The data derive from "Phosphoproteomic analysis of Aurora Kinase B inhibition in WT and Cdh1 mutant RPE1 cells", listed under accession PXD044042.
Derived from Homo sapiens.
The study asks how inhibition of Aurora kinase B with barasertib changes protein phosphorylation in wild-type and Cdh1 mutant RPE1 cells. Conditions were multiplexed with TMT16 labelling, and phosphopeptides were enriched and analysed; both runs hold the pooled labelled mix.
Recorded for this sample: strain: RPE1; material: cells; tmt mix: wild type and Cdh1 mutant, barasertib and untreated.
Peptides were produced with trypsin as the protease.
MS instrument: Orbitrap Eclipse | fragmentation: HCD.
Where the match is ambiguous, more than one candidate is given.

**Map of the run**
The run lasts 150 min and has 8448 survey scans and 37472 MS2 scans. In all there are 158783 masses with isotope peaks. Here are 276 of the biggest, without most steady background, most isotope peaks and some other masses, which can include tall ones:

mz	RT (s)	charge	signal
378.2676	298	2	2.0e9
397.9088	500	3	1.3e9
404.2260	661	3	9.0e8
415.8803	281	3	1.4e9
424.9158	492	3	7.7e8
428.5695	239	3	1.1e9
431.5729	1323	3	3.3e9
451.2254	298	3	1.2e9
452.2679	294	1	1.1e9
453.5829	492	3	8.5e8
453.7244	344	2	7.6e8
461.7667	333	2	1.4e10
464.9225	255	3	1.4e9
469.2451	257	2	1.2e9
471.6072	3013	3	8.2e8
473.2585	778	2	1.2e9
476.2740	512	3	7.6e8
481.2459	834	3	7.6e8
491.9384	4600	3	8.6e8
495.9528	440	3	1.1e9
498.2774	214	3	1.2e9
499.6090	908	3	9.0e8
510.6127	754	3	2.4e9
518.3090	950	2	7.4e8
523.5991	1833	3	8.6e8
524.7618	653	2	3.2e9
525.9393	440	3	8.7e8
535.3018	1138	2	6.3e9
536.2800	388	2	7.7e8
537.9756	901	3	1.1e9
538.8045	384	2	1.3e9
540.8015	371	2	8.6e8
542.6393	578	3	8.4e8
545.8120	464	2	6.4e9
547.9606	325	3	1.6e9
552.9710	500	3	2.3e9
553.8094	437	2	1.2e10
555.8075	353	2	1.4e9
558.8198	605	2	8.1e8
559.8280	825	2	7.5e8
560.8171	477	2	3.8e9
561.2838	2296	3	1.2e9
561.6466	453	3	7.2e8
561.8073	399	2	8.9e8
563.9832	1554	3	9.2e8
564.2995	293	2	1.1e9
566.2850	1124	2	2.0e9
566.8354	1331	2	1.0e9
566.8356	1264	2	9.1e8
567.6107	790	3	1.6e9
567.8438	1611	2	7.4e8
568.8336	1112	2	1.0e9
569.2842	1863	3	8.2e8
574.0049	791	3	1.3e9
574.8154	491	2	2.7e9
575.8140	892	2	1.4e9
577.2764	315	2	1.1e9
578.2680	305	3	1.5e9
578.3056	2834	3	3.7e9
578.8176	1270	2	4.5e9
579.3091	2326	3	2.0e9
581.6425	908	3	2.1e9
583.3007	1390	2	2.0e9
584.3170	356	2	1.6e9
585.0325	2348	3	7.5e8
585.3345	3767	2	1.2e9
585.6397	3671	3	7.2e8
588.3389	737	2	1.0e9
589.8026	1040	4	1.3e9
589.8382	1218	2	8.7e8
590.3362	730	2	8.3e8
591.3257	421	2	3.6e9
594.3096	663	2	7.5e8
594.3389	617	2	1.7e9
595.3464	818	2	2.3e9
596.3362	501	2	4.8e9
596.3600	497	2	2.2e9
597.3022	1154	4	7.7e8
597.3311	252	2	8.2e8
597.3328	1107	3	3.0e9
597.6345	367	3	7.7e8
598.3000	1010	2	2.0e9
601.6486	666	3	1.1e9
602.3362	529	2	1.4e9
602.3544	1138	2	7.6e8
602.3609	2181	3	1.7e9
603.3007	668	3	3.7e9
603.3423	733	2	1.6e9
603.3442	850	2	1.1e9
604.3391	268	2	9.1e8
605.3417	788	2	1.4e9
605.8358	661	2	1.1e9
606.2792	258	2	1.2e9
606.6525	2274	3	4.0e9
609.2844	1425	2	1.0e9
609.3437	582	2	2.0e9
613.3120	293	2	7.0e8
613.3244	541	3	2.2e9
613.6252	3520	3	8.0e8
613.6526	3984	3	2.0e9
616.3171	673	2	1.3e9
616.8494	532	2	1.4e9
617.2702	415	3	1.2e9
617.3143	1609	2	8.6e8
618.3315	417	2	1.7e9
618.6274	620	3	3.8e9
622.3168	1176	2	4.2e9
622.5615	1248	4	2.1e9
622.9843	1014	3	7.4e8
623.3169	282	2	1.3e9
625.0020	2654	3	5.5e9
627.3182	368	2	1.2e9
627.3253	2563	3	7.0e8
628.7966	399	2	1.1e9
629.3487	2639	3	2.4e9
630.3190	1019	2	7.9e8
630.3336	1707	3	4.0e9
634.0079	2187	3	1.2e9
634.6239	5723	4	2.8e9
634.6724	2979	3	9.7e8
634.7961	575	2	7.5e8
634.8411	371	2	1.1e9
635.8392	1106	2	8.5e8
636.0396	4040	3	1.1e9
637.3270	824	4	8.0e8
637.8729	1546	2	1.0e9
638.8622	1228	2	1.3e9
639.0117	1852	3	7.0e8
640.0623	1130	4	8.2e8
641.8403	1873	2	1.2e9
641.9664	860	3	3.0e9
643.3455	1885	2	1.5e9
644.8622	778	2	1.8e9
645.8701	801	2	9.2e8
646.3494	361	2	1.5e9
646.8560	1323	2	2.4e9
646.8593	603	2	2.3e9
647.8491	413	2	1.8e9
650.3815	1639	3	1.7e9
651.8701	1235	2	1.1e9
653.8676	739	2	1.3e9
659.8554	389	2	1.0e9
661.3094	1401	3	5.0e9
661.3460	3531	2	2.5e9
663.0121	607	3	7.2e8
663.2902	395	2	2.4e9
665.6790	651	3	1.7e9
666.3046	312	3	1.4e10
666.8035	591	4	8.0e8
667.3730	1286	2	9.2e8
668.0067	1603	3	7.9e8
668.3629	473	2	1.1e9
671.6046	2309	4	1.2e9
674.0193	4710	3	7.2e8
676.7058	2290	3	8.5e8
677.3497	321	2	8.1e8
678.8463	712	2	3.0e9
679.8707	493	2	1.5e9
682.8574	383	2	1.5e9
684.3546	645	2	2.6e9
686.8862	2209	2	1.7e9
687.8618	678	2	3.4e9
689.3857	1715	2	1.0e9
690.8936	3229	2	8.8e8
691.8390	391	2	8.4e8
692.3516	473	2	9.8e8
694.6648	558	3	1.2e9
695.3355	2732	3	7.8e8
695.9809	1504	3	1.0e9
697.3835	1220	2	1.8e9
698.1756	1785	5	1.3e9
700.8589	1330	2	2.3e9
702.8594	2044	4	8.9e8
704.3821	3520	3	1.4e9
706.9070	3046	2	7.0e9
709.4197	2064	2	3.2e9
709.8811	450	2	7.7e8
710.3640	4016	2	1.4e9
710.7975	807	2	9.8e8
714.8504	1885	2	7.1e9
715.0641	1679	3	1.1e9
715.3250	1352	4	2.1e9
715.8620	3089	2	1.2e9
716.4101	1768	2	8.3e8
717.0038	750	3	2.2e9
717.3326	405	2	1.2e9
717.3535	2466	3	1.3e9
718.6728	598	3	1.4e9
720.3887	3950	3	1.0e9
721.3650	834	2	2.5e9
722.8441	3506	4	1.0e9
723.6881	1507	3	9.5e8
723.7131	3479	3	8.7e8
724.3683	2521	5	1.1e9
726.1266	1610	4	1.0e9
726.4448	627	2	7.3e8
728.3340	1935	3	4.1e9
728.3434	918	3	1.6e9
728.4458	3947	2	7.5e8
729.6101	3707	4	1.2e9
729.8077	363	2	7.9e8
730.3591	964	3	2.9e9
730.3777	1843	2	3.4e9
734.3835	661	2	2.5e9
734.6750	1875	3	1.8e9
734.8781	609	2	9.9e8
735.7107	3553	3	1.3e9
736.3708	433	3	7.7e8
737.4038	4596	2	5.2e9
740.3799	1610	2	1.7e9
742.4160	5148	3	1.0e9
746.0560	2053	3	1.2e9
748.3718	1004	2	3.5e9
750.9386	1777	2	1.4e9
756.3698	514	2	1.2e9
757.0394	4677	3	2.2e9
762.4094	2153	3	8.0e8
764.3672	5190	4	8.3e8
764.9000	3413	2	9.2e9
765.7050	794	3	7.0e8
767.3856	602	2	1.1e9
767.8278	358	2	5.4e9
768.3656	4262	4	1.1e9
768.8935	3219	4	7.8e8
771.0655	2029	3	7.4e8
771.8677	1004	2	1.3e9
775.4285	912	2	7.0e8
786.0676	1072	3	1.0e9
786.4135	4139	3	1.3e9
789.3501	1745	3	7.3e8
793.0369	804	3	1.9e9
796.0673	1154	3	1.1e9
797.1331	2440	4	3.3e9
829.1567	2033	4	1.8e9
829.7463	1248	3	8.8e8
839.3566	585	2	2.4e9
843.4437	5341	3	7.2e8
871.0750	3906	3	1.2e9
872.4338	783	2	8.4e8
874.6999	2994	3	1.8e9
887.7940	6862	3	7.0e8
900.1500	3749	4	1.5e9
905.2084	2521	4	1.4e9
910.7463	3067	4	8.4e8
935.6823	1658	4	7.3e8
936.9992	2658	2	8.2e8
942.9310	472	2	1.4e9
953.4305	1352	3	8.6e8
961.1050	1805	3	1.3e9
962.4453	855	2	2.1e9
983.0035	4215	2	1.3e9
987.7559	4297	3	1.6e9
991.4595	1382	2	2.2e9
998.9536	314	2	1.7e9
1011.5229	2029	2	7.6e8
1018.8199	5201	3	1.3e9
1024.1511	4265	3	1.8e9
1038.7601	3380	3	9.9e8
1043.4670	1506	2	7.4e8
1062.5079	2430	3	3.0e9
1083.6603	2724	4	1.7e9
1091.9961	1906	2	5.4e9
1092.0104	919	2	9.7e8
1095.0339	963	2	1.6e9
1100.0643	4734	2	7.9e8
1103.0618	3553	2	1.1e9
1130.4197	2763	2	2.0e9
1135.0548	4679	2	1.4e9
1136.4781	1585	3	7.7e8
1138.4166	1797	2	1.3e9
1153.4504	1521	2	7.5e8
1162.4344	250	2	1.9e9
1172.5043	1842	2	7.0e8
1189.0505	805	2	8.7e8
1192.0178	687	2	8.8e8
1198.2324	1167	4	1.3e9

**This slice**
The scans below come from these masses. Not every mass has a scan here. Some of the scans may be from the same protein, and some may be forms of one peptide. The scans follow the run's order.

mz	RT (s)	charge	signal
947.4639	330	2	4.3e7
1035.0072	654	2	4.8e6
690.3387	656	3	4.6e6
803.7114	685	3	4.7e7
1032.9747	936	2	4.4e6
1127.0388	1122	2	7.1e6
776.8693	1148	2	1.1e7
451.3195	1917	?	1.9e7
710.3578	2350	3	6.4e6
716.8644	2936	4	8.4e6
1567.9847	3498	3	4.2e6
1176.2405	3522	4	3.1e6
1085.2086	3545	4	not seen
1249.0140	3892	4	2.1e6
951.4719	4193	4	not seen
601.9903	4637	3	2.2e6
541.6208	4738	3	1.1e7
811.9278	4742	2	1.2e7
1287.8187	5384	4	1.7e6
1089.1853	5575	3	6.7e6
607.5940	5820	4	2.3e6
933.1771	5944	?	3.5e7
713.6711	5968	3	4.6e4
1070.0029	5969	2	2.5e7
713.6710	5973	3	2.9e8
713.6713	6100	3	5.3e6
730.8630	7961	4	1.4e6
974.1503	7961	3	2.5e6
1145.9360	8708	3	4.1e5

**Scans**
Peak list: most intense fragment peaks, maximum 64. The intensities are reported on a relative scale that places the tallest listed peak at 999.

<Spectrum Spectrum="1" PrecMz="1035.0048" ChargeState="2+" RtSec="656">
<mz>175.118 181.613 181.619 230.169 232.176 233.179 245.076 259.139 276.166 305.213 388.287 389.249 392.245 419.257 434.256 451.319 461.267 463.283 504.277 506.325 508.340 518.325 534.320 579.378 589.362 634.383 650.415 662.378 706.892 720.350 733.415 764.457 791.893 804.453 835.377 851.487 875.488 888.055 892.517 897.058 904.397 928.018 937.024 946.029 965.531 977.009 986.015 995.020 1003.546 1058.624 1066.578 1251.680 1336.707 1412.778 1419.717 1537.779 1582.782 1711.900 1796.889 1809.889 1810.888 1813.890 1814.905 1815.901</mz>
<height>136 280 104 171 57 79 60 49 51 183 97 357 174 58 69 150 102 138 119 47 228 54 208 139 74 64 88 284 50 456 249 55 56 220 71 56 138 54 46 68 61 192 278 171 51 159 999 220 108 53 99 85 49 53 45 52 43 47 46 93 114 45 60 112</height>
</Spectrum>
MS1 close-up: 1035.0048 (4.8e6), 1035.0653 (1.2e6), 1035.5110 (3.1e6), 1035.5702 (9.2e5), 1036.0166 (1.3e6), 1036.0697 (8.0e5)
Candidates, best first: {"[+304.2071]-EGGSK[+304.2071]S[+79.9663]DSEDITR": "95%"}
From: Homeobox protein Meis1 (MEIS1, O00470)
Fragment matches: [(986.015, "p-H3PO4^2+"), (720.350, "y6"), (389.249, "y3"), (305.213, "intact tag"), (463.283, "a2"), (175.118, "y1"), (504.277, "y4"), (1251.680, "b7-H3PO4"), (835.377, "y7"), (434.256, "b1"), (634.383, "internal GGSK[+304.2071]"), (904.397, "y8-H3PO4"), (791.893, "b10-H3PO4^2+"), (1537.779, "y12-H3PO4"), (276.166, "y2"), (259.139, "y2-NH3"), (1336.707, "y9-H3PO4"), (1582.782, "b10-H3PO4")]

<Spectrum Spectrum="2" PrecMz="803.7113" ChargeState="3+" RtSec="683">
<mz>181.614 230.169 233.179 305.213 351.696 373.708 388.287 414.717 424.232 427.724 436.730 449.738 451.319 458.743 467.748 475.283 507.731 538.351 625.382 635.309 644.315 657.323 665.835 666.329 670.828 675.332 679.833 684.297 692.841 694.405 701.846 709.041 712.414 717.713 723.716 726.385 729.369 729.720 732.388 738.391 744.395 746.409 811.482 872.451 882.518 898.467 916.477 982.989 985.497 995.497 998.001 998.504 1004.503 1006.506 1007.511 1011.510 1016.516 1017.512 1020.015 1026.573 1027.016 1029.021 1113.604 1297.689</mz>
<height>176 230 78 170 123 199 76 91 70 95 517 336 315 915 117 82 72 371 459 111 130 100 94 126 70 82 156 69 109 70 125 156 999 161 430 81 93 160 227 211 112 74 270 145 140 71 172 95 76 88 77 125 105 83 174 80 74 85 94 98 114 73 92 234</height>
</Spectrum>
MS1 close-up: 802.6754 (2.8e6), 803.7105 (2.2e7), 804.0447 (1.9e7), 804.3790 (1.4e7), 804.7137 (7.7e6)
Candidates, best first: {"[+304.2071]-TS[+79.9663]RDTS[+79.9663]PSSGSAVSSSK[+304.2071]": "60%", "[+304.2071]-T[+79.9663]SRDTS[+79.9663]PSSGSAVSSSK[+304.2071]": "35%"}
From: Periphilin-1 (PPHLN1, Q8NEY8)
Fragment matches under the best match: [(712.414, "y4"), (625.382, "y3"), (538.351, "y2"), (451.319, "y1"), (811.482, "y5"), (1297.689, "y11"), (373.708, "b4-H3PO4^2+"), (305.213, "intact tag"), (882.518, "y6"), (1026.573, "y8"), (1113.604, "y9"), (475.283, "b2-H3PO4"), (746.409, "b4-H3PO4"), (507.731, "b6-H3PO4^2+"), (424.232, "b5-H3PO4^2+"), (694.405, "y4-H2O")]

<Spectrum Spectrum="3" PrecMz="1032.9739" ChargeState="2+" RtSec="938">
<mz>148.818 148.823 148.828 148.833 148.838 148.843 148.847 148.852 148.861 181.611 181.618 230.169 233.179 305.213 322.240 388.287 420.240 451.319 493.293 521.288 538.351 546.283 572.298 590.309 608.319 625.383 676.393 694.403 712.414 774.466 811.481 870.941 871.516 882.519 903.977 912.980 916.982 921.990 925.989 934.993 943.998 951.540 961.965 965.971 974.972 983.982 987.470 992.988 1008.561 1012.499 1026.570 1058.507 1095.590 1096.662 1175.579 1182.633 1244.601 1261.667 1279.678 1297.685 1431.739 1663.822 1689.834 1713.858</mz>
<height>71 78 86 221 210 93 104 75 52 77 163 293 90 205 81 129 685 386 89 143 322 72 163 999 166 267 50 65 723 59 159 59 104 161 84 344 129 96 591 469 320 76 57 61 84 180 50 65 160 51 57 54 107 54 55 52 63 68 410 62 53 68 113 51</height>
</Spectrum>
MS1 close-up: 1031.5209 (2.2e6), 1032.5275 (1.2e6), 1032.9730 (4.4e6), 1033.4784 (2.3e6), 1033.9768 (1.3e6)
Candidates, best first: {"[+304.2071]-DTS[+79.9663]PSSGS[+79.9663]AVSSSK[+304.2071]": "50%", "[+304.2071]-DTS[+79.9663]PSS[+79.9663]GSAVSSSK[+304.2071]": "25%", "[+304.2071]-DTSPS[+79.9663]SGS[+79.9663]AVSSSK[+304.2071]": "10%", "[+304.2071]-DTS[+79.9663]PS[+79.9663]SGSAVSSSK[+304.2071]": "5%"}
From: Periphilin-1 (PPHLN1, Q8NEY8)
Fragment matches under the best match: [(590.309, "b3-H3PO4"), (712.414, "y4"), (420.240, "b1"), (1279.678, "y11-H3PO4"), (451.319, "y1"), (538.351, "y2"), (625.383, "y3"), (305.213, "intact tag"), (983.982, "p-H3PO4^2+"), (882.519, "y6"), (1008.561, "y8-H3PO4"), (811.481, "y5"), (521.288, "b2"), (1095.590, "y9-H3PO4"), (493.293, "a2"), (951.540, "y7-H3PO4"), (694.403, "y4-H2O"), (1182.633, "y10-H3PO4")]

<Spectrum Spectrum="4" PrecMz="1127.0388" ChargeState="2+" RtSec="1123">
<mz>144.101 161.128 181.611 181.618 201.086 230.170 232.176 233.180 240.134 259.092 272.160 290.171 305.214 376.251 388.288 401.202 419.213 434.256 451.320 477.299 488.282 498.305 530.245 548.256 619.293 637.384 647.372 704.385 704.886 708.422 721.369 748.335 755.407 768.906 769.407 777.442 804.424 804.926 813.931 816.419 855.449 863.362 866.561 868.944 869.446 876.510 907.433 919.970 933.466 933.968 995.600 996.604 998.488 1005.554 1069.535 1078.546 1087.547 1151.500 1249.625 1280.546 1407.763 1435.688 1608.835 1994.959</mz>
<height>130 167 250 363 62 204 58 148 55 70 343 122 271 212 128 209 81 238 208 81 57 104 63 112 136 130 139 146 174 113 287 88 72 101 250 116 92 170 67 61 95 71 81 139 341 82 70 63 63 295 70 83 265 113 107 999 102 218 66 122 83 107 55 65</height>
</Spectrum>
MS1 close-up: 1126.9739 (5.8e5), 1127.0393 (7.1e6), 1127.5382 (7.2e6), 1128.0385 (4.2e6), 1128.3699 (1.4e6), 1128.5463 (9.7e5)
Candidates, best first: unidentified

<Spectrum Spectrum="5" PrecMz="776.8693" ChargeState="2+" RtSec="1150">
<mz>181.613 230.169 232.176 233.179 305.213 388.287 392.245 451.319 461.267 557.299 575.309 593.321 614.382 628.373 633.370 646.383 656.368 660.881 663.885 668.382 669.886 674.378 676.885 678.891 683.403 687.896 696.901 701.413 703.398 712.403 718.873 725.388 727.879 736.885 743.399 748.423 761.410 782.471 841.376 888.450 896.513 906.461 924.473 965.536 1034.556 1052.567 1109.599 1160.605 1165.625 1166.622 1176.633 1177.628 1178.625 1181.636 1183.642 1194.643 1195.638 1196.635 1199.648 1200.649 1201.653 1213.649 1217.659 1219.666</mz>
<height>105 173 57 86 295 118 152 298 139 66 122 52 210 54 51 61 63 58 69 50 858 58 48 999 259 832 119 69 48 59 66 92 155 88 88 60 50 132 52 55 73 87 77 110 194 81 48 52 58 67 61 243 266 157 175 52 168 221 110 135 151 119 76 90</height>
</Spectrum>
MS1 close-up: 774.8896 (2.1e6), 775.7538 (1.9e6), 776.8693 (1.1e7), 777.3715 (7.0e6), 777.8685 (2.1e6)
Candidates, best first: {"[+304.2071]-SS[+79.9663]NVS[+79.9663]YK[+304.2071]": "98%"}
From: Cation-independent mannose-6-phosphate receptor (IGF2R, P11717)
Fragment matches: [(451.319, "y1"), (305.213, "intact tag"), (683.403, "y3-H3PO4"), (614.382, "y2"), (727.879, "p-H3PO4^2+"), (392.245, "b1"), (461.267, "b2-H3PO4"), (782.471, "y4-H3PO4"), (575.309, "b3-H3PO4"), (896.513, "y5-H3PO4"), (674.378, "b4-H3PO4"), (841.376, "b5-H3PO4")]

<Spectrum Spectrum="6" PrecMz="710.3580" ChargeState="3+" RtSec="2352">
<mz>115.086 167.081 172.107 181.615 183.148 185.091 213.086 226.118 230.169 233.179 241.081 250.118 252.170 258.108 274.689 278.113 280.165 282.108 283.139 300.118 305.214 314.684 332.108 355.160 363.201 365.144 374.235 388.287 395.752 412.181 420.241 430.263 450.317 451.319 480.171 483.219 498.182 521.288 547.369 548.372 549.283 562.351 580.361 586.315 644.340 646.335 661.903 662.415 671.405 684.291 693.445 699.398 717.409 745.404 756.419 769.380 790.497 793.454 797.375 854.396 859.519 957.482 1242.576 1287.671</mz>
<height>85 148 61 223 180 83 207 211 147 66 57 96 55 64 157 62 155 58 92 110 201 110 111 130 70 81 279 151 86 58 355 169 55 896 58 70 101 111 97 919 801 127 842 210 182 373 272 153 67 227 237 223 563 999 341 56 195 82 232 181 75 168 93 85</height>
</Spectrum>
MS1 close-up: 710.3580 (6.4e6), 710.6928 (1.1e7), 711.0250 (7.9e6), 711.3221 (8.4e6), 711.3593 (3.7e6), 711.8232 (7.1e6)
Candidates, best first: {"[+304.2071]-S[+79.9663]PDLGPQEQMNPK[+304.2071]": "99%"}
From: Zinc finger and SCAN domain-containing protein 29 (ZSCAN29, Q8IWY8)
Fragment matches: [(548.372, "y2"), (451.319, "y1"), (756.419, "b5-H3PO4"), (797.375, "b4"), (684.291, "b3"), (699.398, "b4-H3PO4"), (586.315, "b3-H3PO4"), (305.214, "intact tag"), (854.396, "b5"), (274.689, "y2^2+"), (662.415, "y3"), (355.160, "internal PQE"), (283.139, "internal GPQ"), (793.454, "y4"), (483.219, "internal PQEQ"), (412.181, "internal GPQE"), (769.380, "a4")]

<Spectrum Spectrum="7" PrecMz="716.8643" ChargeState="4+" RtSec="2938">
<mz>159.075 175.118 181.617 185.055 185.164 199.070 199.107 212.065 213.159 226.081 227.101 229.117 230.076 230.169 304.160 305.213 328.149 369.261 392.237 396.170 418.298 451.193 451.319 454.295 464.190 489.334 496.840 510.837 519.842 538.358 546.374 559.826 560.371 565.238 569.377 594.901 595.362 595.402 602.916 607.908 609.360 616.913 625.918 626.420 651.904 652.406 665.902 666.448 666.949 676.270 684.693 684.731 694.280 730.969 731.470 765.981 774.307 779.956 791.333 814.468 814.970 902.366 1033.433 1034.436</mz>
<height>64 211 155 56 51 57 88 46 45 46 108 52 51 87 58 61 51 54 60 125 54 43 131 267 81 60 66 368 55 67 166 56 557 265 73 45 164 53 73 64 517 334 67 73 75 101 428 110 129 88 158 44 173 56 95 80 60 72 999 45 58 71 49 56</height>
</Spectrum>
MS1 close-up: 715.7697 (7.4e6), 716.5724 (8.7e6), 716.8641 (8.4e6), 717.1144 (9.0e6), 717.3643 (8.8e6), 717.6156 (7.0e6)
Candidates, best first: {"[+304.2071]-K[+304.2071]TS[+79.9663]LVIVESADNQPETC[+57.0215]ER": "70%", "[+304.2071]-K[+304.2071]T[+79.9663]SLVIVESADNQPETC[+57.0215]ER": "30%"}
From: Ankyrin-2 (ANK2, Q01484)
Fragment matches under the best match: [(791.333, "y6"), (560.371, "b5-H3PO4^2+"), (609.360, "b5^2+"), (665.902, "b6^2+"), (510.837, "b4-H3PO4^2+"), (616.913, "b6-H3PO4^2+"), (454.295, "b3-H3PO4^2+"), (565.238, "y4"), (175.118, "y1"), (694.280, "y5"), (666.949, "b7-H3PO4^2+ M+1"), (396.170, "y6^2+"), (666.448, "b7-H3PO4^2+"), (227.101, "internal PE"), (731.470, "b8-H3PO4^2+ M+1"), (676.270, "y5-H2O"), (199.107, "internal PE-CO"), (464.190, "y3"), (779.956, "b8^2+"), (902.366, "y7-NH3"), (159.075, "internal SA"), (305.213, "intact tag"), (774.307, "y6-NH3"), (814.970, "b9-H2O^2+ M+1"), (304.160, "y2"), (730.969, "b8-H3PO4^2+"), (559.826, "b4^2+"), (1034.436, "y8 M+1"), (369.261, "b1^2+"), (229.117, "internal VE"), (185.164, "internal LV-CO"), (328.149, "internal PET"), (230.076, "internal DN"), (1033.433, "y8"), (213.159, "internal LV"), (814.468, "b9-H2O^2+"), (451.193, "y7-H2O^2+")]

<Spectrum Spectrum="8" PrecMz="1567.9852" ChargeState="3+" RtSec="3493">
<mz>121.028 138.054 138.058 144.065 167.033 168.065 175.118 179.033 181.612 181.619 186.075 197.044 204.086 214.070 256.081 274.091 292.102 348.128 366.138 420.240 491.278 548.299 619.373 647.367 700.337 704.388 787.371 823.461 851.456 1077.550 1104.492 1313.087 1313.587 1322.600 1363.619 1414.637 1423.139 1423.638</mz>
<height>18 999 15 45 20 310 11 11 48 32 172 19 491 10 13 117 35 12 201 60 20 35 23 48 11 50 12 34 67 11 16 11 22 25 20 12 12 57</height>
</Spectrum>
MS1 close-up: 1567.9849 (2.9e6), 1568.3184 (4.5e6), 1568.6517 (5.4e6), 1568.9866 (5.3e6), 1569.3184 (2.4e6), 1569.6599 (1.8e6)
Candidates, best first: none found

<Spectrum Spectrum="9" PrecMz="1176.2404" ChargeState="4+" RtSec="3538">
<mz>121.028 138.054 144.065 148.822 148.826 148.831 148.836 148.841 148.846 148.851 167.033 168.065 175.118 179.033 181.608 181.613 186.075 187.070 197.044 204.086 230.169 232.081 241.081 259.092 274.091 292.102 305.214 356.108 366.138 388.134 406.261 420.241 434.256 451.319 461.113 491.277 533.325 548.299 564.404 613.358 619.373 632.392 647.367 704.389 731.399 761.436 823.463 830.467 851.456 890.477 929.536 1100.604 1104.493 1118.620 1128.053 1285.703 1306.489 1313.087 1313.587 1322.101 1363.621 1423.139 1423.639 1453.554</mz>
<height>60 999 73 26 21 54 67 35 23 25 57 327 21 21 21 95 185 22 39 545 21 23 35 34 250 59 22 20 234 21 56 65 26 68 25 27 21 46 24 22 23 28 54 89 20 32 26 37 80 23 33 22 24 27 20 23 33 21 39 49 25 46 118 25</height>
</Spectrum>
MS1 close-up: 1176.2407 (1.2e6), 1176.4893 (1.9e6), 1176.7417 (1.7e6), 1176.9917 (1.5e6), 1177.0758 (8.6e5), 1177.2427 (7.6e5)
Candidates, best first: none found

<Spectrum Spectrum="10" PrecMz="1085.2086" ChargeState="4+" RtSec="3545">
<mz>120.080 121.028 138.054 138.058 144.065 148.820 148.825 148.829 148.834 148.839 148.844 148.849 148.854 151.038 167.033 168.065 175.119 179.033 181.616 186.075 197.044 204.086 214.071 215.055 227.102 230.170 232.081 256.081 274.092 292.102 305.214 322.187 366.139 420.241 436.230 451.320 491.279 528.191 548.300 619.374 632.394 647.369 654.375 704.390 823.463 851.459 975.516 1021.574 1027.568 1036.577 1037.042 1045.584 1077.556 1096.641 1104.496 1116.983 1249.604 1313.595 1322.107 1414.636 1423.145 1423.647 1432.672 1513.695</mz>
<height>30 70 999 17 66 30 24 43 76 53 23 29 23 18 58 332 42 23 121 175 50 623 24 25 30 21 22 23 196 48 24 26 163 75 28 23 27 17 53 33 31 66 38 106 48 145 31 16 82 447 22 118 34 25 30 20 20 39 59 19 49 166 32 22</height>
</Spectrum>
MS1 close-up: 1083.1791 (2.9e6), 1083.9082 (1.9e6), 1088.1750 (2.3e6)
Candidates, best first: not identified

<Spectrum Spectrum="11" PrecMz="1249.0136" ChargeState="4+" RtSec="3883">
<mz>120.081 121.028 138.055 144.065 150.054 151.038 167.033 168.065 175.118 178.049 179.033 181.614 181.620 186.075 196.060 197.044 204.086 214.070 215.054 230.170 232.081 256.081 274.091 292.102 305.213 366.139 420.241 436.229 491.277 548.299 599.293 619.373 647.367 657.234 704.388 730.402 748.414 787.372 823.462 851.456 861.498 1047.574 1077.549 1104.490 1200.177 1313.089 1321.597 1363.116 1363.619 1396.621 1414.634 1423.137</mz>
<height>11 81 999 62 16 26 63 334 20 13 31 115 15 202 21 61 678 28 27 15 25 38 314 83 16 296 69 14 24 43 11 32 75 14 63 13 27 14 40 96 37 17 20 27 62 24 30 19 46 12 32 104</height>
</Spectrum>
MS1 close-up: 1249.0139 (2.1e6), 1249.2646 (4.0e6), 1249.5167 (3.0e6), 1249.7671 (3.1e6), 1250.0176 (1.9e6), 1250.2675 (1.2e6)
Candidates, best first: {"[+304.2071]-DAGVGFPEYQEEDNSTYNFR with an N-glycan of about 2351 Da, composition not settled": "90%"}
From: Cation-independent mannose-6-phosphate receptor (IGF2R, P11717)
Fragment matches: [(138.055, "HexNAc fragment oxonium"), (204.086, "HexNAc oxonium"), (168.065, "HexNAc-2H2O oxonium"), (366.139, "HexHexNAc oxonium"), (186.075, "HexNAc-H2O oxonium"), (1423.137, "Y1^2+"), (851.456, "b6"), (647.367, "b4"), (420.241, "b1"), (704.388, "b5"), (144.065, "HexNAc fragment oxonium"), (548.299, "b3"), (823.462, "a6"), (619.373, "a4"), (1321.597, "Y0^2+"), (491.277, "b2"), (1077.549, "b8"), (175.118, "y1"), (305.213, "intact tag"), (787.372, "y6"), (436.229, "y3"), (599.293, "y4"), (120.081, "Imm-F")]

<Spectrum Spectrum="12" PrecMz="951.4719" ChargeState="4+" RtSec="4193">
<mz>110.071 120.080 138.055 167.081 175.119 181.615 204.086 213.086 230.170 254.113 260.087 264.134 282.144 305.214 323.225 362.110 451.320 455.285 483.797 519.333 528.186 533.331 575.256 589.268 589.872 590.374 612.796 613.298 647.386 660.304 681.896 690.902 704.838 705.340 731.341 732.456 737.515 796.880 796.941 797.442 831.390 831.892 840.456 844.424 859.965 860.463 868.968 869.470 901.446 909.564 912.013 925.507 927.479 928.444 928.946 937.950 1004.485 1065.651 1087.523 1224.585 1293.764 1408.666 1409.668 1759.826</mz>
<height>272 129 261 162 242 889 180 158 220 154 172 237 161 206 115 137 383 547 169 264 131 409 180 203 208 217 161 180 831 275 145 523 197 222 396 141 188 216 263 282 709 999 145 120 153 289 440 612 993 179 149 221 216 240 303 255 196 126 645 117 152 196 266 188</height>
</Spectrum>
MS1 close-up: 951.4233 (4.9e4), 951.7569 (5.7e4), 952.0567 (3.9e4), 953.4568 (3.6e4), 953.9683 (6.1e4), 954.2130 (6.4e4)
Candidates, best first: {"[+304.2071]-K[+304.2071]GDGVLDSPDSGLPPS[+79.9663]PSPSHWGLAAGGGGGER": "90%", "[+304.2071]-K[+304.2071]GDGVLDSPDSGLPPSPS[+79.9663]PSHWGLAAGGGGGER": "10%"}
From: Refilin-B (RFLNB, Q8N5W9)
Fragment matches under the best match: [(831.892, "y18-H3PO4^2+ M+1"), (901.446, "y11"), (647.386, "b7^2+"), (831.390, "y18-H3PO4^2+"), (1087.523, "y12"), (869.470, "b12^2+ M+1"), (455.285, "b3^2+"), (690.902, "b8^2+"), (868.968, "b12^2+"), (533.331, "b5^2+"), (731.341, "y9"), (928.946, "y20-H3PO4^2+ M+1"), (860.463, "b12-H2O^2+ M+1"), (797.442, "b10^2+ M+1"), (660.304, "y8"), (110.071, "Imm-H"), (1409.668, "y15 M+1"), (796.941, "b10^2+"), (175.119, "y1"), (928.444, "y20-H3PO4^2+"), (264.134, "internal PSP-H2O"), (705.340, "y15^2+ M+1"), (925.507, "b13^2+"), (590.374, "b6^2+ M+1"), (796.880, "y17^2+"), (589.872, "b6^2+"), (305.214, "intact tag"), (589.268, "y7"), (704.838, "y15^2+"), (1408.666, "y15"), (737.515, "b1"), (613.298, "y13^2+ M+1"), (909.564, "b3"), (260.087, "internal DSG"), (483.797, "b4^2+"), (282.144, "internal PSP"), (612.796, "y13^2+"), (213.086, "internal PD"), (859.965, "b12-H2O^2+"), (1293.764, "b7"), (681.896, "b8-H2O^2+"), (840.456, "b11^2+"), (362.110, "internal PPS[+79.9663]"), (1065.651, "b5"), (844.424, "y10"), (1224.585, "y13")]

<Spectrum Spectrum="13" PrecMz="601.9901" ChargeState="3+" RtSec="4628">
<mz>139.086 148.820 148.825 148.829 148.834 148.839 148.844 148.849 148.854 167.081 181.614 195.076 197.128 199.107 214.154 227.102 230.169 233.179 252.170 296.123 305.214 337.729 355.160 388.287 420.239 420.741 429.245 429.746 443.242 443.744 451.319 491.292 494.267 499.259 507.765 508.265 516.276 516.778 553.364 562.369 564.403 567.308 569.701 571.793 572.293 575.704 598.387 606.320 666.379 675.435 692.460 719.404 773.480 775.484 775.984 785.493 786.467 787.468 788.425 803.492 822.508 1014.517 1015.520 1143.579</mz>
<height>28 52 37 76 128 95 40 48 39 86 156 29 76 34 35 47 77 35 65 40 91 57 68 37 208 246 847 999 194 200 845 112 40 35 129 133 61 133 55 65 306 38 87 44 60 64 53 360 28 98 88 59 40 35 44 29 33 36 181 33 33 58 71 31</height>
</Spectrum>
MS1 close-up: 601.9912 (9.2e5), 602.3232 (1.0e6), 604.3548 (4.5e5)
Candidates, best first: {"[+304.2071]-WDLS[+79.9663]PEQIK[+304.2071]": "99%"}
From: Neurolysin, mitochondrial (NLN, Q9BYT8)
Fragment matches: [(451.319, "y1"), (606.320, "b2"), (564.403, "y2"), (788.425, "b4-H3PO4"), (491.292, "b1"), (675.435, "y3-NH3"), (305.214, "intact tag"), (692.460, "y3"), (1015.520, "b6-H3PO4 M+1"), (355.160, "internal PEQ"), (719.404, "b3"), (1014.517, "b6-H3PO4"), (803.492, "y4-H2O")]

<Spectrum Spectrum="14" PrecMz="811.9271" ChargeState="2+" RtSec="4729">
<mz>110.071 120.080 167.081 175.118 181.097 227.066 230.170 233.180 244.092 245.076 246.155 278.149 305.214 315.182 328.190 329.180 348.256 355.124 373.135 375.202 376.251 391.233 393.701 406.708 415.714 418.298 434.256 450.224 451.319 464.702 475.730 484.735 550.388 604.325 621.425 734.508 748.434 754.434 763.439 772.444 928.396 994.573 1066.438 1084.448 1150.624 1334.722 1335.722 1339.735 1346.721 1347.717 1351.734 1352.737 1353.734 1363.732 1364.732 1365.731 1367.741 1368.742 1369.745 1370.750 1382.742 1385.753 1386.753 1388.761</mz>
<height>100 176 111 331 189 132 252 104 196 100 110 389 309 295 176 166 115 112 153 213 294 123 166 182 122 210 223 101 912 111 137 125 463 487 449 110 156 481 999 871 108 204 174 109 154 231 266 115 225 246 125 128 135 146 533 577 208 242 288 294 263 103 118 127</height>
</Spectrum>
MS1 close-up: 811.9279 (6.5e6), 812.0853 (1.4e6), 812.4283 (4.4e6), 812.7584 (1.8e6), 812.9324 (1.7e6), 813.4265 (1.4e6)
Candidates, best first: {"[+304.2071]-ASS[+79.9663]FSGISILTR": "30%", "[+304.2071]-ASSFS[+79.9663]GISILTR": "15%", "[+304.2071]-AS[+79.9663]SFSGISILTR": "15%"}
From: R3H domain-containing protein 2 (R3HDM2, Q9Y2K5), if the peptide is right
Fragment matches under the best match: [(175.118, "y1"), (305.214, "intact tag"), (376.251, "b1"), (120.080, "Imm-F"), (348.256, "a1")]

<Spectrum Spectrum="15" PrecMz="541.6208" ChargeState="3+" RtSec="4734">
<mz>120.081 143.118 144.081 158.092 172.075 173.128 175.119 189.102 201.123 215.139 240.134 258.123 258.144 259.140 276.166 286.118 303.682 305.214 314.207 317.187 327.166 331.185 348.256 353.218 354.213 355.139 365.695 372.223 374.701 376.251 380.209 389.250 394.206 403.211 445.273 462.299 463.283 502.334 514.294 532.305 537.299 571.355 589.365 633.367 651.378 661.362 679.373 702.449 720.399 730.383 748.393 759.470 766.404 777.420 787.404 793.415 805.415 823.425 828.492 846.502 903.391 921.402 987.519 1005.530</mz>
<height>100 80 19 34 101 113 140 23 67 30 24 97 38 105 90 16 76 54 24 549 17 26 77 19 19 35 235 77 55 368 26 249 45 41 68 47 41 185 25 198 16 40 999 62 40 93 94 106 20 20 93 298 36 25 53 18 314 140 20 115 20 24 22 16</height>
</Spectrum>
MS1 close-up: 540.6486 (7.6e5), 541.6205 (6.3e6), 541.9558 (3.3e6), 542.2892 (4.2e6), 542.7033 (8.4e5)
Candidates, best first: {"[+304.2071]-ASS[+79.9663]FSGISILTR": "95%"}
From: R3H domain-containing protein 2 (R3HDM2, Q9Y2K5)
Fragment matches: [(589.365, "y5"), (376.251, "b1"), (759.470, "y7"), (389.250, "y3"), (532.305, "b3-H3PO4"), (502.334, "y4"), (823.425, "b6-H3PO4"), (175.119, "y1"), (846.502, "y8"), (173.128, "internal IS-CO"), (702.449, "y6"), (259.140, "y2-NH3"), (120.081, "Imm-F"), (679.373, "b4-H3PO4"), (276.166, "y2"), (372.223, "y3-NH3"), (348.256, "a1"), (445.273, "b2-H2O"), (201.123, "internal IS"), (305.214, "intact tag"), (463.283, "b2"), (571.355, "y5-H2O"), (258.144, "internal SGI"), (766.404, "b5-H3PO4"), (158.092, "y1-NH3"), (215.139, "internal LT"), (240.134, "internal SGI-H2O"), (314.207, "internal ISI"), (921.402, "b6"), (828.492, "y8-H2O"), (903.391, "b6-H2O")]

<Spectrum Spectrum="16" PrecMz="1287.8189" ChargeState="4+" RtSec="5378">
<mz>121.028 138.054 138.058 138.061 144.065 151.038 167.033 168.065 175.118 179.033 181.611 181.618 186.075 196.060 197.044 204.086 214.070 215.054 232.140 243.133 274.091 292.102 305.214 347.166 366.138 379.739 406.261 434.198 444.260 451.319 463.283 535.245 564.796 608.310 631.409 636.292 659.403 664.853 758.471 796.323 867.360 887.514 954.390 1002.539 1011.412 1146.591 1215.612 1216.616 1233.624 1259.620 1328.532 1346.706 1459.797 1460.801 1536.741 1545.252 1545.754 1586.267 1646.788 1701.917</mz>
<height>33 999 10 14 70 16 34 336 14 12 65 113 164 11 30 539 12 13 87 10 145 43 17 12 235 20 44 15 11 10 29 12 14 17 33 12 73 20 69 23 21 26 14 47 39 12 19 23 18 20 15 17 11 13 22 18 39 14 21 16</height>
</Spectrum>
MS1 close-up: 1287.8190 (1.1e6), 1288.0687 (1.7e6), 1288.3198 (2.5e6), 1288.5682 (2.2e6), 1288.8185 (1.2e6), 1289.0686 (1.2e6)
Candidates, best first: none found

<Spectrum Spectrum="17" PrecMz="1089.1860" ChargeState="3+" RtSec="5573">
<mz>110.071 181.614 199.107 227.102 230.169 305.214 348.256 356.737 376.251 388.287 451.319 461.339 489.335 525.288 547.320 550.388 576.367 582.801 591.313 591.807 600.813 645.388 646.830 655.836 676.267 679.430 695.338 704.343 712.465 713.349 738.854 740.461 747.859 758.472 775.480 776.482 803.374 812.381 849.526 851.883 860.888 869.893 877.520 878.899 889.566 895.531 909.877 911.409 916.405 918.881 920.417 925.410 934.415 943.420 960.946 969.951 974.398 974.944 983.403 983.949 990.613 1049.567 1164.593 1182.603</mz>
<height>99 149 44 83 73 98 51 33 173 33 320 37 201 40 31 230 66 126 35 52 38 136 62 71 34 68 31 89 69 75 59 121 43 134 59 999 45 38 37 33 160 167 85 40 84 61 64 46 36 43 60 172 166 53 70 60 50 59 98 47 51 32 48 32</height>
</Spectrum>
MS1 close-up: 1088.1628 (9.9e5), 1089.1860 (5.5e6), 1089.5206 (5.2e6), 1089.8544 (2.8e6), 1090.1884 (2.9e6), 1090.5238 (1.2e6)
Candidates, best first: {"[+304.2071]-ALSS[+79.9663]LHGDDQDS[+79.9663]EDEVLTIPEVK[+304.2071]": "95%"}
From: Cation-independent mannose-6-phosphate receptor (IGF2R, P11717)
Fragment matches: [(776.482, "y4"), (451.319, "y1"), (550.388, "y2"), (489.335, "b2"), (376.251, "b1"), (645.388, "b4-H3PO4"), (758.472, "b5-H3PO4"), (110.071, "Imm-H"), (983.403, "b15-H3PO4^2+"), (305.214, "intact tag"), (889.566, "y5"), (227.102, "internal PE"), (713.349, "b11-H3PO4^2+"), (655.836, "b10-H3PO4^2+"), (679.430, "y3"), (576.367, "b3"), (895.531, "b6-H3PO4"), (591.807, "b9-H3PO4^2+"), (348.256, "a1"), (990.613, "y6"), (199.107, "internal PE-CO"), (918.881, "b14-H3PO4^2+"), (461.339, "a2"), (1182.603, "b9-H3PO4")]

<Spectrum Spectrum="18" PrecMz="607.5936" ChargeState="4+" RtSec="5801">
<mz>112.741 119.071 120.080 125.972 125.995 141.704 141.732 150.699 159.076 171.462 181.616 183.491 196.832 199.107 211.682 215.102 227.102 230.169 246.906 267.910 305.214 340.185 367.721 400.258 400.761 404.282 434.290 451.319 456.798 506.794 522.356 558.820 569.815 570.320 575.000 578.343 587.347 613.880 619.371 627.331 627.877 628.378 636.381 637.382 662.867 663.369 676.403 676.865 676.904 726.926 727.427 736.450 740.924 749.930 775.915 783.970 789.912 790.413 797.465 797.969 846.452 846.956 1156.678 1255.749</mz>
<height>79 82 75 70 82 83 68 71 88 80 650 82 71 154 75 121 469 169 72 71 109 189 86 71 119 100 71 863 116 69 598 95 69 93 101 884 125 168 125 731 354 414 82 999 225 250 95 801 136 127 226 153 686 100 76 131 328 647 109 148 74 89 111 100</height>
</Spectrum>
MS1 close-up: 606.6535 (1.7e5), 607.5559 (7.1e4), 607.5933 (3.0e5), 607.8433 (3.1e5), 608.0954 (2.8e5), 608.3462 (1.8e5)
Candidates, best first: {"[+304.2071]-VGRLS[+79.9663]LQDVPELVDAK[+304.2071]": "99%"}
From: Refilin-B (RFLNB, Q8N5W9)
Fragment matches: [(637.382, "y3"), (578.343, "b8-H3PO4^2+"), (451.319, "y1"), (676.865, "b9^2+"), (627.331, "b8^2+"), (740.924, "b11-H3PO4^2+"), (522.356, "y2"), (227.102, "internal PE"), (628.378, "b9-H3PO4^2+ M+1"), (627.877, "b9-H3PO4^2+"), (789.912, "b11^2+"), (340.185, "internal PEL"), (199.107, "internal PE-CO"), (736.450, "y4"), (797.969, "b12-H3PO4^2+ M+1"), (676.904, "b10-H3PO4^2+ M+1"), (619.371, "y3-H2O"), (215.102, "internal DV"), (456.798, "b6-H3PO4^2+"), (1156.678, "y8-H2O"), (305.214, "intact tag"), (797.465, "b12-H3PO4^2+"), (404.282, "b1"), (676.403, "b10-H3PO4^2+"), (570.320, "b7^2+ M+1"), (846.956, "b12^2+ M+1"), (846.452, "b12^2+"), (434.290, "y1-NH3"), (400.258, "b5-H3PO4^2+"), (569.815, "b7^2+")]

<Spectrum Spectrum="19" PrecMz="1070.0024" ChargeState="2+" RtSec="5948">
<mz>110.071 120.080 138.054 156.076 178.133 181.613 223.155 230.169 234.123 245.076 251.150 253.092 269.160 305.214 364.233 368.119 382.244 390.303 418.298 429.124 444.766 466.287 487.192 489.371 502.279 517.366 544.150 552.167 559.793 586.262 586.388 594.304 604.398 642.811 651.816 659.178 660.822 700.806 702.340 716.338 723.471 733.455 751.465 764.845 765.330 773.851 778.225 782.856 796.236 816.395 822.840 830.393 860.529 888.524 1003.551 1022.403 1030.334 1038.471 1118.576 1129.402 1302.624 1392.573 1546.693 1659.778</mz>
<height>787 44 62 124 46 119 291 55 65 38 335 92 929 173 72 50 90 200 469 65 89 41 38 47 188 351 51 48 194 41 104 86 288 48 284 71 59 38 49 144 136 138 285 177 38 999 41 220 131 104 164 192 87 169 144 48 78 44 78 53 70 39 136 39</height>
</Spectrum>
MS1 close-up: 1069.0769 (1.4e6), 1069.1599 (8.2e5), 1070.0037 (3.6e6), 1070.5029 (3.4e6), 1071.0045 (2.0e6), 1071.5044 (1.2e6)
Candidates, best first: {"[+304.2071]-LVSFHDDS[+79.9663]DEDLLHI": "99%"}
From: Cation-independent mannose-6-phosphate receptor (IGF2R, P11717)
Fragment matches: [(773.851, "b11-H3PO4^2+"), (269.160, "y2"), (110.071, "Imm-H"), (418.298, "b1"), (517.366, "b2"), (251.150, "y2-H2O"), (604.398, "b3"), (751.465, "b4"), (651.816, "b9-H3PO4^2+"), (390.303, "a1"), (559.793, "b7^2+"), (830.393, "b12-H3PO4^2+"), (305.214, "intact tag"), (888.524, "b5"), (822.840, "b11^2+"), (1003.551, "b6"), (716.338, "b10-H3PO4^2+"), (733.455, "b4-H2O"), (723.471, "a4"), (1546.693, "b11-H3PO4"), (586.388, "b3-H2O"), (253.092, "internal HD"), (382.244, "y3"), (860.529, "a5"), (594.304, "b8-H3PO4^2+"), (1118.576, "b7"), (364.233, "y3-H2O"), (1302.624, "b9-H3PO4"), (368.119, "internal HDD"), (489.371, "a2"), (120.080, "Imm-F"), (1038.471, "y9-H3PO4"), (1659.778, "b12-H3PO4"), (487.192, "internal SFHD"), (700.806, "b9^2+"), (245.076, "internal DE"), (765.330, "b10^2+")]

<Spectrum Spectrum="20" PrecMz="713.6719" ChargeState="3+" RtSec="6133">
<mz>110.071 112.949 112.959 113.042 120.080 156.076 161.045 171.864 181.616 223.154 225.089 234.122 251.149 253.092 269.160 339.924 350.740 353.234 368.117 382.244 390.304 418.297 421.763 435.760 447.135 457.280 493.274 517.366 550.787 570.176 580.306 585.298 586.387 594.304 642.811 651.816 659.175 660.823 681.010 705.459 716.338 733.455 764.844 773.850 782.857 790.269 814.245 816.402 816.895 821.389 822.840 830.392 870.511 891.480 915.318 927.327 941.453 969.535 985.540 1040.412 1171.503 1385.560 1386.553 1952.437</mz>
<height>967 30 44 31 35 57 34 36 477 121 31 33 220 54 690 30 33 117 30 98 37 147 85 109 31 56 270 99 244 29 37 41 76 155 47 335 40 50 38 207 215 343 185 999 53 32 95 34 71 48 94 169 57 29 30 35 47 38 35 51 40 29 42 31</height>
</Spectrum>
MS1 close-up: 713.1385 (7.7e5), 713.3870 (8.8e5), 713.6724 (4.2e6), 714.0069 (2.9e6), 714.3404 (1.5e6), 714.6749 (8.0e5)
The same neutral mass as scan 19, in a different charge state, but 3 min later. A modification may sit on another residue here, which would move the fragments between the two sites. Shared peaks include scan 19's b1, b2, b11^2+, y2 and y3.
Candidates, best first: {"[+304.2071]-LVS[+79.9663]FHDDSDEDLLHI": "99%"}
From: Cation-independent mannose-6-phosphate receptor (IGF2R, P11717)
Fragment matches: [(773.850, "b11-H3PO4^2+"), (110.071, "Imm-H"), (269.160, "y2"), (733.455, "b4-H3PO4"), (651.816, "b9-H3PO4^2+"), (493.274, "b6-H3PO4^2+"), (550.787, "b7-H3PO4^2+"), (251.149, "y2-H2O"), (716.338, "b10-H3PO4^2+"), (830.392, "b12-H3PO4^2+"), (594.304, "b8-H3PO4^2+"), (418.297, "b1"), (435.760, "b5-H3PO4^2+"), (517.366, "b2"), (382.244, "y3"), (822.840, "b11^2+"), (586.387, "b3-H3PO4"), (870.511, "b5-H3PO4"), (253.092, "internal HD"), (941.453, "y8"), (1171.503, "y10"), (681.010, "p-H3PO4^3+"), (390.304, "a1"), (120.080, "Imm-F"), (985.540, "b6-H3PO4"), (447.135, "internal DSDE"), (368.117, "internal HDD")]

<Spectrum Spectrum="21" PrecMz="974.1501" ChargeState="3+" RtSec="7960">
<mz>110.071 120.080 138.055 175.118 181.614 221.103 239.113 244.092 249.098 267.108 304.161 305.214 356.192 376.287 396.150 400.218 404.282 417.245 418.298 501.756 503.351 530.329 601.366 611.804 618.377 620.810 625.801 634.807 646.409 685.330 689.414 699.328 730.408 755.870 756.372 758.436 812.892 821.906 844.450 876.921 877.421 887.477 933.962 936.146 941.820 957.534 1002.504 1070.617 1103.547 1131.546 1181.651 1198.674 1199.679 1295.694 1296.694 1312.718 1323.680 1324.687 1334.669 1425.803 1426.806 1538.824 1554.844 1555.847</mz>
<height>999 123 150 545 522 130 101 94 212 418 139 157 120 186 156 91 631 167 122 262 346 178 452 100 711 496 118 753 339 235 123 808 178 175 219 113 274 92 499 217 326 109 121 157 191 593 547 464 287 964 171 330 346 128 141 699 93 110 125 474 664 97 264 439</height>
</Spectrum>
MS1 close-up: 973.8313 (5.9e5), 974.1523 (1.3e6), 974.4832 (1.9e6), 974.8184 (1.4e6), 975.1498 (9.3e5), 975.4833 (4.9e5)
Candidates, best first: {"[+304.2071]-VVDAS[+79.9663]EDEHELNQLLNEALLER": "99%"}
From: Adenylate cyclase type 3 (ADCY3, O60266)
Fragment matches: [(110.071, "Imm-H"), (1131.546, "b8-H3PO4"), (699.328, "b10-H3PO4^2+"), (634.807, "b9-H3PO4^2+"), (618.377, "b3"), (1312.718, "y11"), (1426.806, "y12 M+1"), (404.282, "b1"), (957.534, "y8"), (1002.504, "b7-H3PO4"), (175.118, "y1"), (844.450, "y7"), (1425.803, "y12"), (1070.617, "y9"), (601.366, "y5"), (1555.847, "y13 M+1"), (267.108, "internal EH"), (503.351, "b2"), (1199.679, "y10 M+1"), (1198.674, "y10"), (877.421, "b13-H3PO4^2+ M+1"), (812.892, "b12-H3PO4^2+"), (1554.844, "y13"), (756.372, "b11-H3PO4^2+ M+1"), (876.921, "b13-H3PO4^2+"), (249.098, "internal EH-H2O"), (376.287, "a1"), (530.329, "y4"), (730.408, "y6"), (755.870, "b11-H3PO4^2+"), (1181.651, "y10-NH3"), (417.245, "y3"), (305.214, "intact tag"), (396.150, "internal EHE"), (1296.694, "y11-NH3 M+1"), (304.161, "y2"), (1295.694, "y11-NH3"), (689.414, "b4"), (356.192, "internal LNQ"), (758.436, "b5-H3PO4"), (887.477, "b6-H3PO4"), (239.113, "internal EH-CO"), (244.092, "internal NE"), (400.218, "y3-NH3")]

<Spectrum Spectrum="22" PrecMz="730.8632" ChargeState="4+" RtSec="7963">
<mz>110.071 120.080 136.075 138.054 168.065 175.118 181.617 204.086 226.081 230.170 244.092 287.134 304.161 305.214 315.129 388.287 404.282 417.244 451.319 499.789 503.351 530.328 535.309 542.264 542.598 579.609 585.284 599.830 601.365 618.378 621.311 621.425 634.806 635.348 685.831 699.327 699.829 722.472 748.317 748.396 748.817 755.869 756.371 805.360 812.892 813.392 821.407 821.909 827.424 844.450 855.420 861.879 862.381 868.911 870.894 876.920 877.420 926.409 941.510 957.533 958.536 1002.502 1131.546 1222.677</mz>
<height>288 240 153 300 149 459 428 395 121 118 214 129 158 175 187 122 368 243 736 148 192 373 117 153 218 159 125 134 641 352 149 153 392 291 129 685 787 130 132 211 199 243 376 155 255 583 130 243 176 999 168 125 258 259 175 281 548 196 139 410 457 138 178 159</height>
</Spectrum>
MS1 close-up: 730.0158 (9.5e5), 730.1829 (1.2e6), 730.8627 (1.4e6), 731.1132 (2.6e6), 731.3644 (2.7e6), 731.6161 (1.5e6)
Same neutral mass as scan 21, in a different charge state and at about the same time. Recurring here: that scan's b3, y1, y2, y3, y4, y5, y7 and y8.
Candidates, best first: {"[+304.2071]-VVDAS[+79.9663]EDEHELNQLLNEALLER": "99%"}
From: Adenylate cyclase type 3 (ADCY3, O60266)
Fragment matches: [(844.450, "y7"), (699.829, "b10-H3PO4^2+ M+1"), (699.327, "b10-H3PO4^2+"), (601.365, "y5"), (877.420, "b13-H3PO4^2+ M+1"), (175.118, "y1"), (958.536, "y8 M+1"), (957.533, "y8"), (634.806, "b9-H3PO4^2+"), (756.371, "b11-H3PO4^2+ M+1"), (530.328, "y4"), (404.282, "b1"), (618.378, "b3"), (110.071, "Imm-H"), (876.920, "b13-H3PO4^2+"), (862.381, "b12^2+ M+1"), (812.892, "b12-H3PO4^2+"), (417.244, "y3"), (755.869, "b11-H3PO4^2+"), (244.092, "internal NE"), (748.817, "b10^2+ M+1"), (503.351, "b2"), (315.129, "internal NEA"), (1131.546, "b8-H3PO4"), (827.424, "y7-NH3"), (305.214, "intact tag"), (304.161, "y2"), (1002.502, "b7-H3PO4"), (748.317, "b10^2+"), (287.134, "y2-NH3"), (861.879, "b12^2+"), (226.081, "internal NE-H2O")]

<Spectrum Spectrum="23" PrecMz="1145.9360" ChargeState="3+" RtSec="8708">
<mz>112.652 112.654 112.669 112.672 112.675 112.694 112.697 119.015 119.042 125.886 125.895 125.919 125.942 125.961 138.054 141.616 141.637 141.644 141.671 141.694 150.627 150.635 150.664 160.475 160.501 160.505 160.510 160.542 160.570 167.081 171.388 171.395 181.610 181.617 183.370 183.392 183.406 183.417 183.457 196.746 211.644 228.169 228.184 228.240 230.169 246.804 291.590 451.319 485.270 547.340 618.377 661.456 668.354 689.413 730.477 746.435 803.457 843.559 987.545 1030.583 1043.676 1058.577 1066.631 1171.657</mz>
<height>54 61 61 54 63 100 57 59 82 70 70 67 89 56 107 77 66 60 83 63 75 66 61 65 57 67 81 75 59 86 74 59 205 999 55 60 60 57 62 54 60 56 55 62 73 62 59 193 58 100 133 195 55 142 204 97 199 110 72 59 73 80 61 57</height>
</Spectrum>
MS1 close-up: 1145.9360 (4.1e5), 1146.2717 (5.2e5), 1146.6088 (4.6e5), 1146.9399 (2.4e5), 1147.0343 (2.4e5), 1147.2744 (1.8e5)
Candidates, best first: {"[+304.2071]-LEAAGGPSALNFDSPSSLFESLIS[+79.9663]PIK[+304.2071]": "99%"}
From: Ribosomal oxygenase 2 (RIOX2, Q8IUF8)
Fragment matches: [(730.477, "y4-H3PO4"), (803.457, "b6"), (661.456, "y3"), (451.319, "y1"), (689.413, "b4"), (618.377, "b3"), (843.559, "y5-H3PO4"), (547.340, "b2"), (746.435, "b5"), (1058.577, "b9"), (1043.676, "y7-H3PO4"), (987.545, "b8"), (1030.583, "a9"), (1171.657, "b10")]

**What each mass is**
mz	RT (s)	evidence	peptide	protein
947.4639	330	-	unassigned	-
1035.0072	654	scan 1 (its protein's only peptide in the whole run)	[+304.2071]-EGGSK[+304.2071]S[+79.9663]DSEDITR	MEIS1 (rests on one peptide)
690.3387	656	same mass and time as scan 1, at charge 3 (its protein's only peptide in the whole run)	[+304.2071]-EGGSK[+304.2071]S[+79.9663]DSEDITR	MEIS1 (rests on one peptide)
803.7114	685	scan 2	[+304.2071]-TS[+79.9663]RDTS[+79.9663]PSSGSAVSSSK[+304.2071] (site uncertain)	PPHLN1
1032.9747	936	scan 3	[+304.2071]-DTS[+79.9663]PSSGS[+79.9663]AVSSSK[+304.2071] (site uncertain)	PPHLN1
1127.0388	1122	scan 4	unassigned	-
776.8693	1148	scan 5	[+304.2071]-SS[+79.9663]NVS[+79.9663]YK[+304.2071]	IGF2R
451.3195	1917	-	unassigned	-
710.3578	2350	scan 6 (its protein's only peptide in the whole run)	[+304.2071]-S[+79.9663]PDLGPQEQMNPK[+304.2071]	ZSCAN29 (rests on one peptide)
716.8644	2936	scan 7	[+304.2071]-K[+304.2071]TS[+79.9663]LVIVESADNQPETC[+57.0215]ER (site uncertain)	ANK2
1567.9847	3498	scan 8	unassigned	-
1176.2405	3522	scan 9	unassigned	-
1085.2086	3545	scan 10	unassigned	-
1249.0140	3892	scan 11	[+304.2071]-DAGVGFPEYQEEDNSTYNFR plus an N-glycan near 2351 Da; its composition is open	IGF2R
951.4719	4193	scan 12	[+304.2071]-K[+304.2071]GDGVLDSPDSGLPPS[+79.9663]PSPSHWGLAAGGGGGER (site uncertain)	RFLNB
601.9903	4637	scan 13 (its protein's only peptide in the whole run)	[+304.2071]-WDLS[+79.9663]PEQIK[+304.2071]	NLN (rests on one peptide)
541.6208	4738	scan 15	[+304.2071]-ASS[+79.9663]FSGISILTR	R3HDM2
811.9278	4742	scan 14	[+304.2071]-ASS[+79.9663]FSGISILTR (only a guess)	R3HDM2, if the peptide is right
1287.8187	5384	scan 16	unassigned	-
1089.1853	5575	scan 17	[+304.2071]-ALSS[+79.9663]LHGDDQDS[+79.9663]EDEVLTIPEVK[+304.2071]	IGF2R
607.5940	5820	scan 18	[+304.2071]-VGRLS[+79.9663]LQDVPELVDAK[+304.2071]	RFLNB
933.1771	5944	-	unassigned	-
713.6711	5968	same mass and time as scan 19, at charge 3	[+304.2071]-LVSFHDDS[+79.9663]DEDLLHI	IGF2R
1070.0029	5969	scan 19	[+304.2071]-LVSFHDDS[+79.9663]DEDLLHI	IGF2R
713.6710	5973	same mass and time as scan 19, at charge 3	[+304.2071]-LVSFHDDS[+79.9663]DEDLLHI	IGF2R
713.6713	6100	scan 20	[+304.2071]-LVS[+79.9663]FHDDSDEDLLHI	IGF2R
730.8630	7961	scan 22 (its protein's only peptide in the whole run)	[+304.2071]-VVDAS[+79.9663]EDEHELNQLLNEALLER	ADCY3 (rests on one peptide)
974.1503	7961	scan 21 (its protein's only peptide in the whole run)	[+304.2071]-VVDAS[+79.9663]EDEHELNQLLNEALLER	ADCY3 (rests on one peptide)
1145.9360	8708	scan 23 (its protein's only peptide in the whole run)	[+304.2071]-LEAAGGPSALNFDSPSSLFESLIS[+79.9663]PIK[+304.2071]	RIOX2 (rests on one peptide)

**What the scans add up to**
- Scans 2 and 3: 2 peptides of Periphilin-1 (PPHLN1, Q8NEY8). These scans cover residues 200-216 of its 458 residues.
- Scans 5, 11, 17, 19 and 20: 4 peptides of Cation-independent mannose-6-phosphate receptor (IGF2R, P11717). These scans cover residues 734-753, 2346-2352, 2398-2420 and 2477-2491 of its 2491 residues.
- Scans 12 and 18: 2 peptides of Refilin-B (RFLNB, Q8N5W9). These scans cover residues 2-17 and 19-51 of its 214 residues.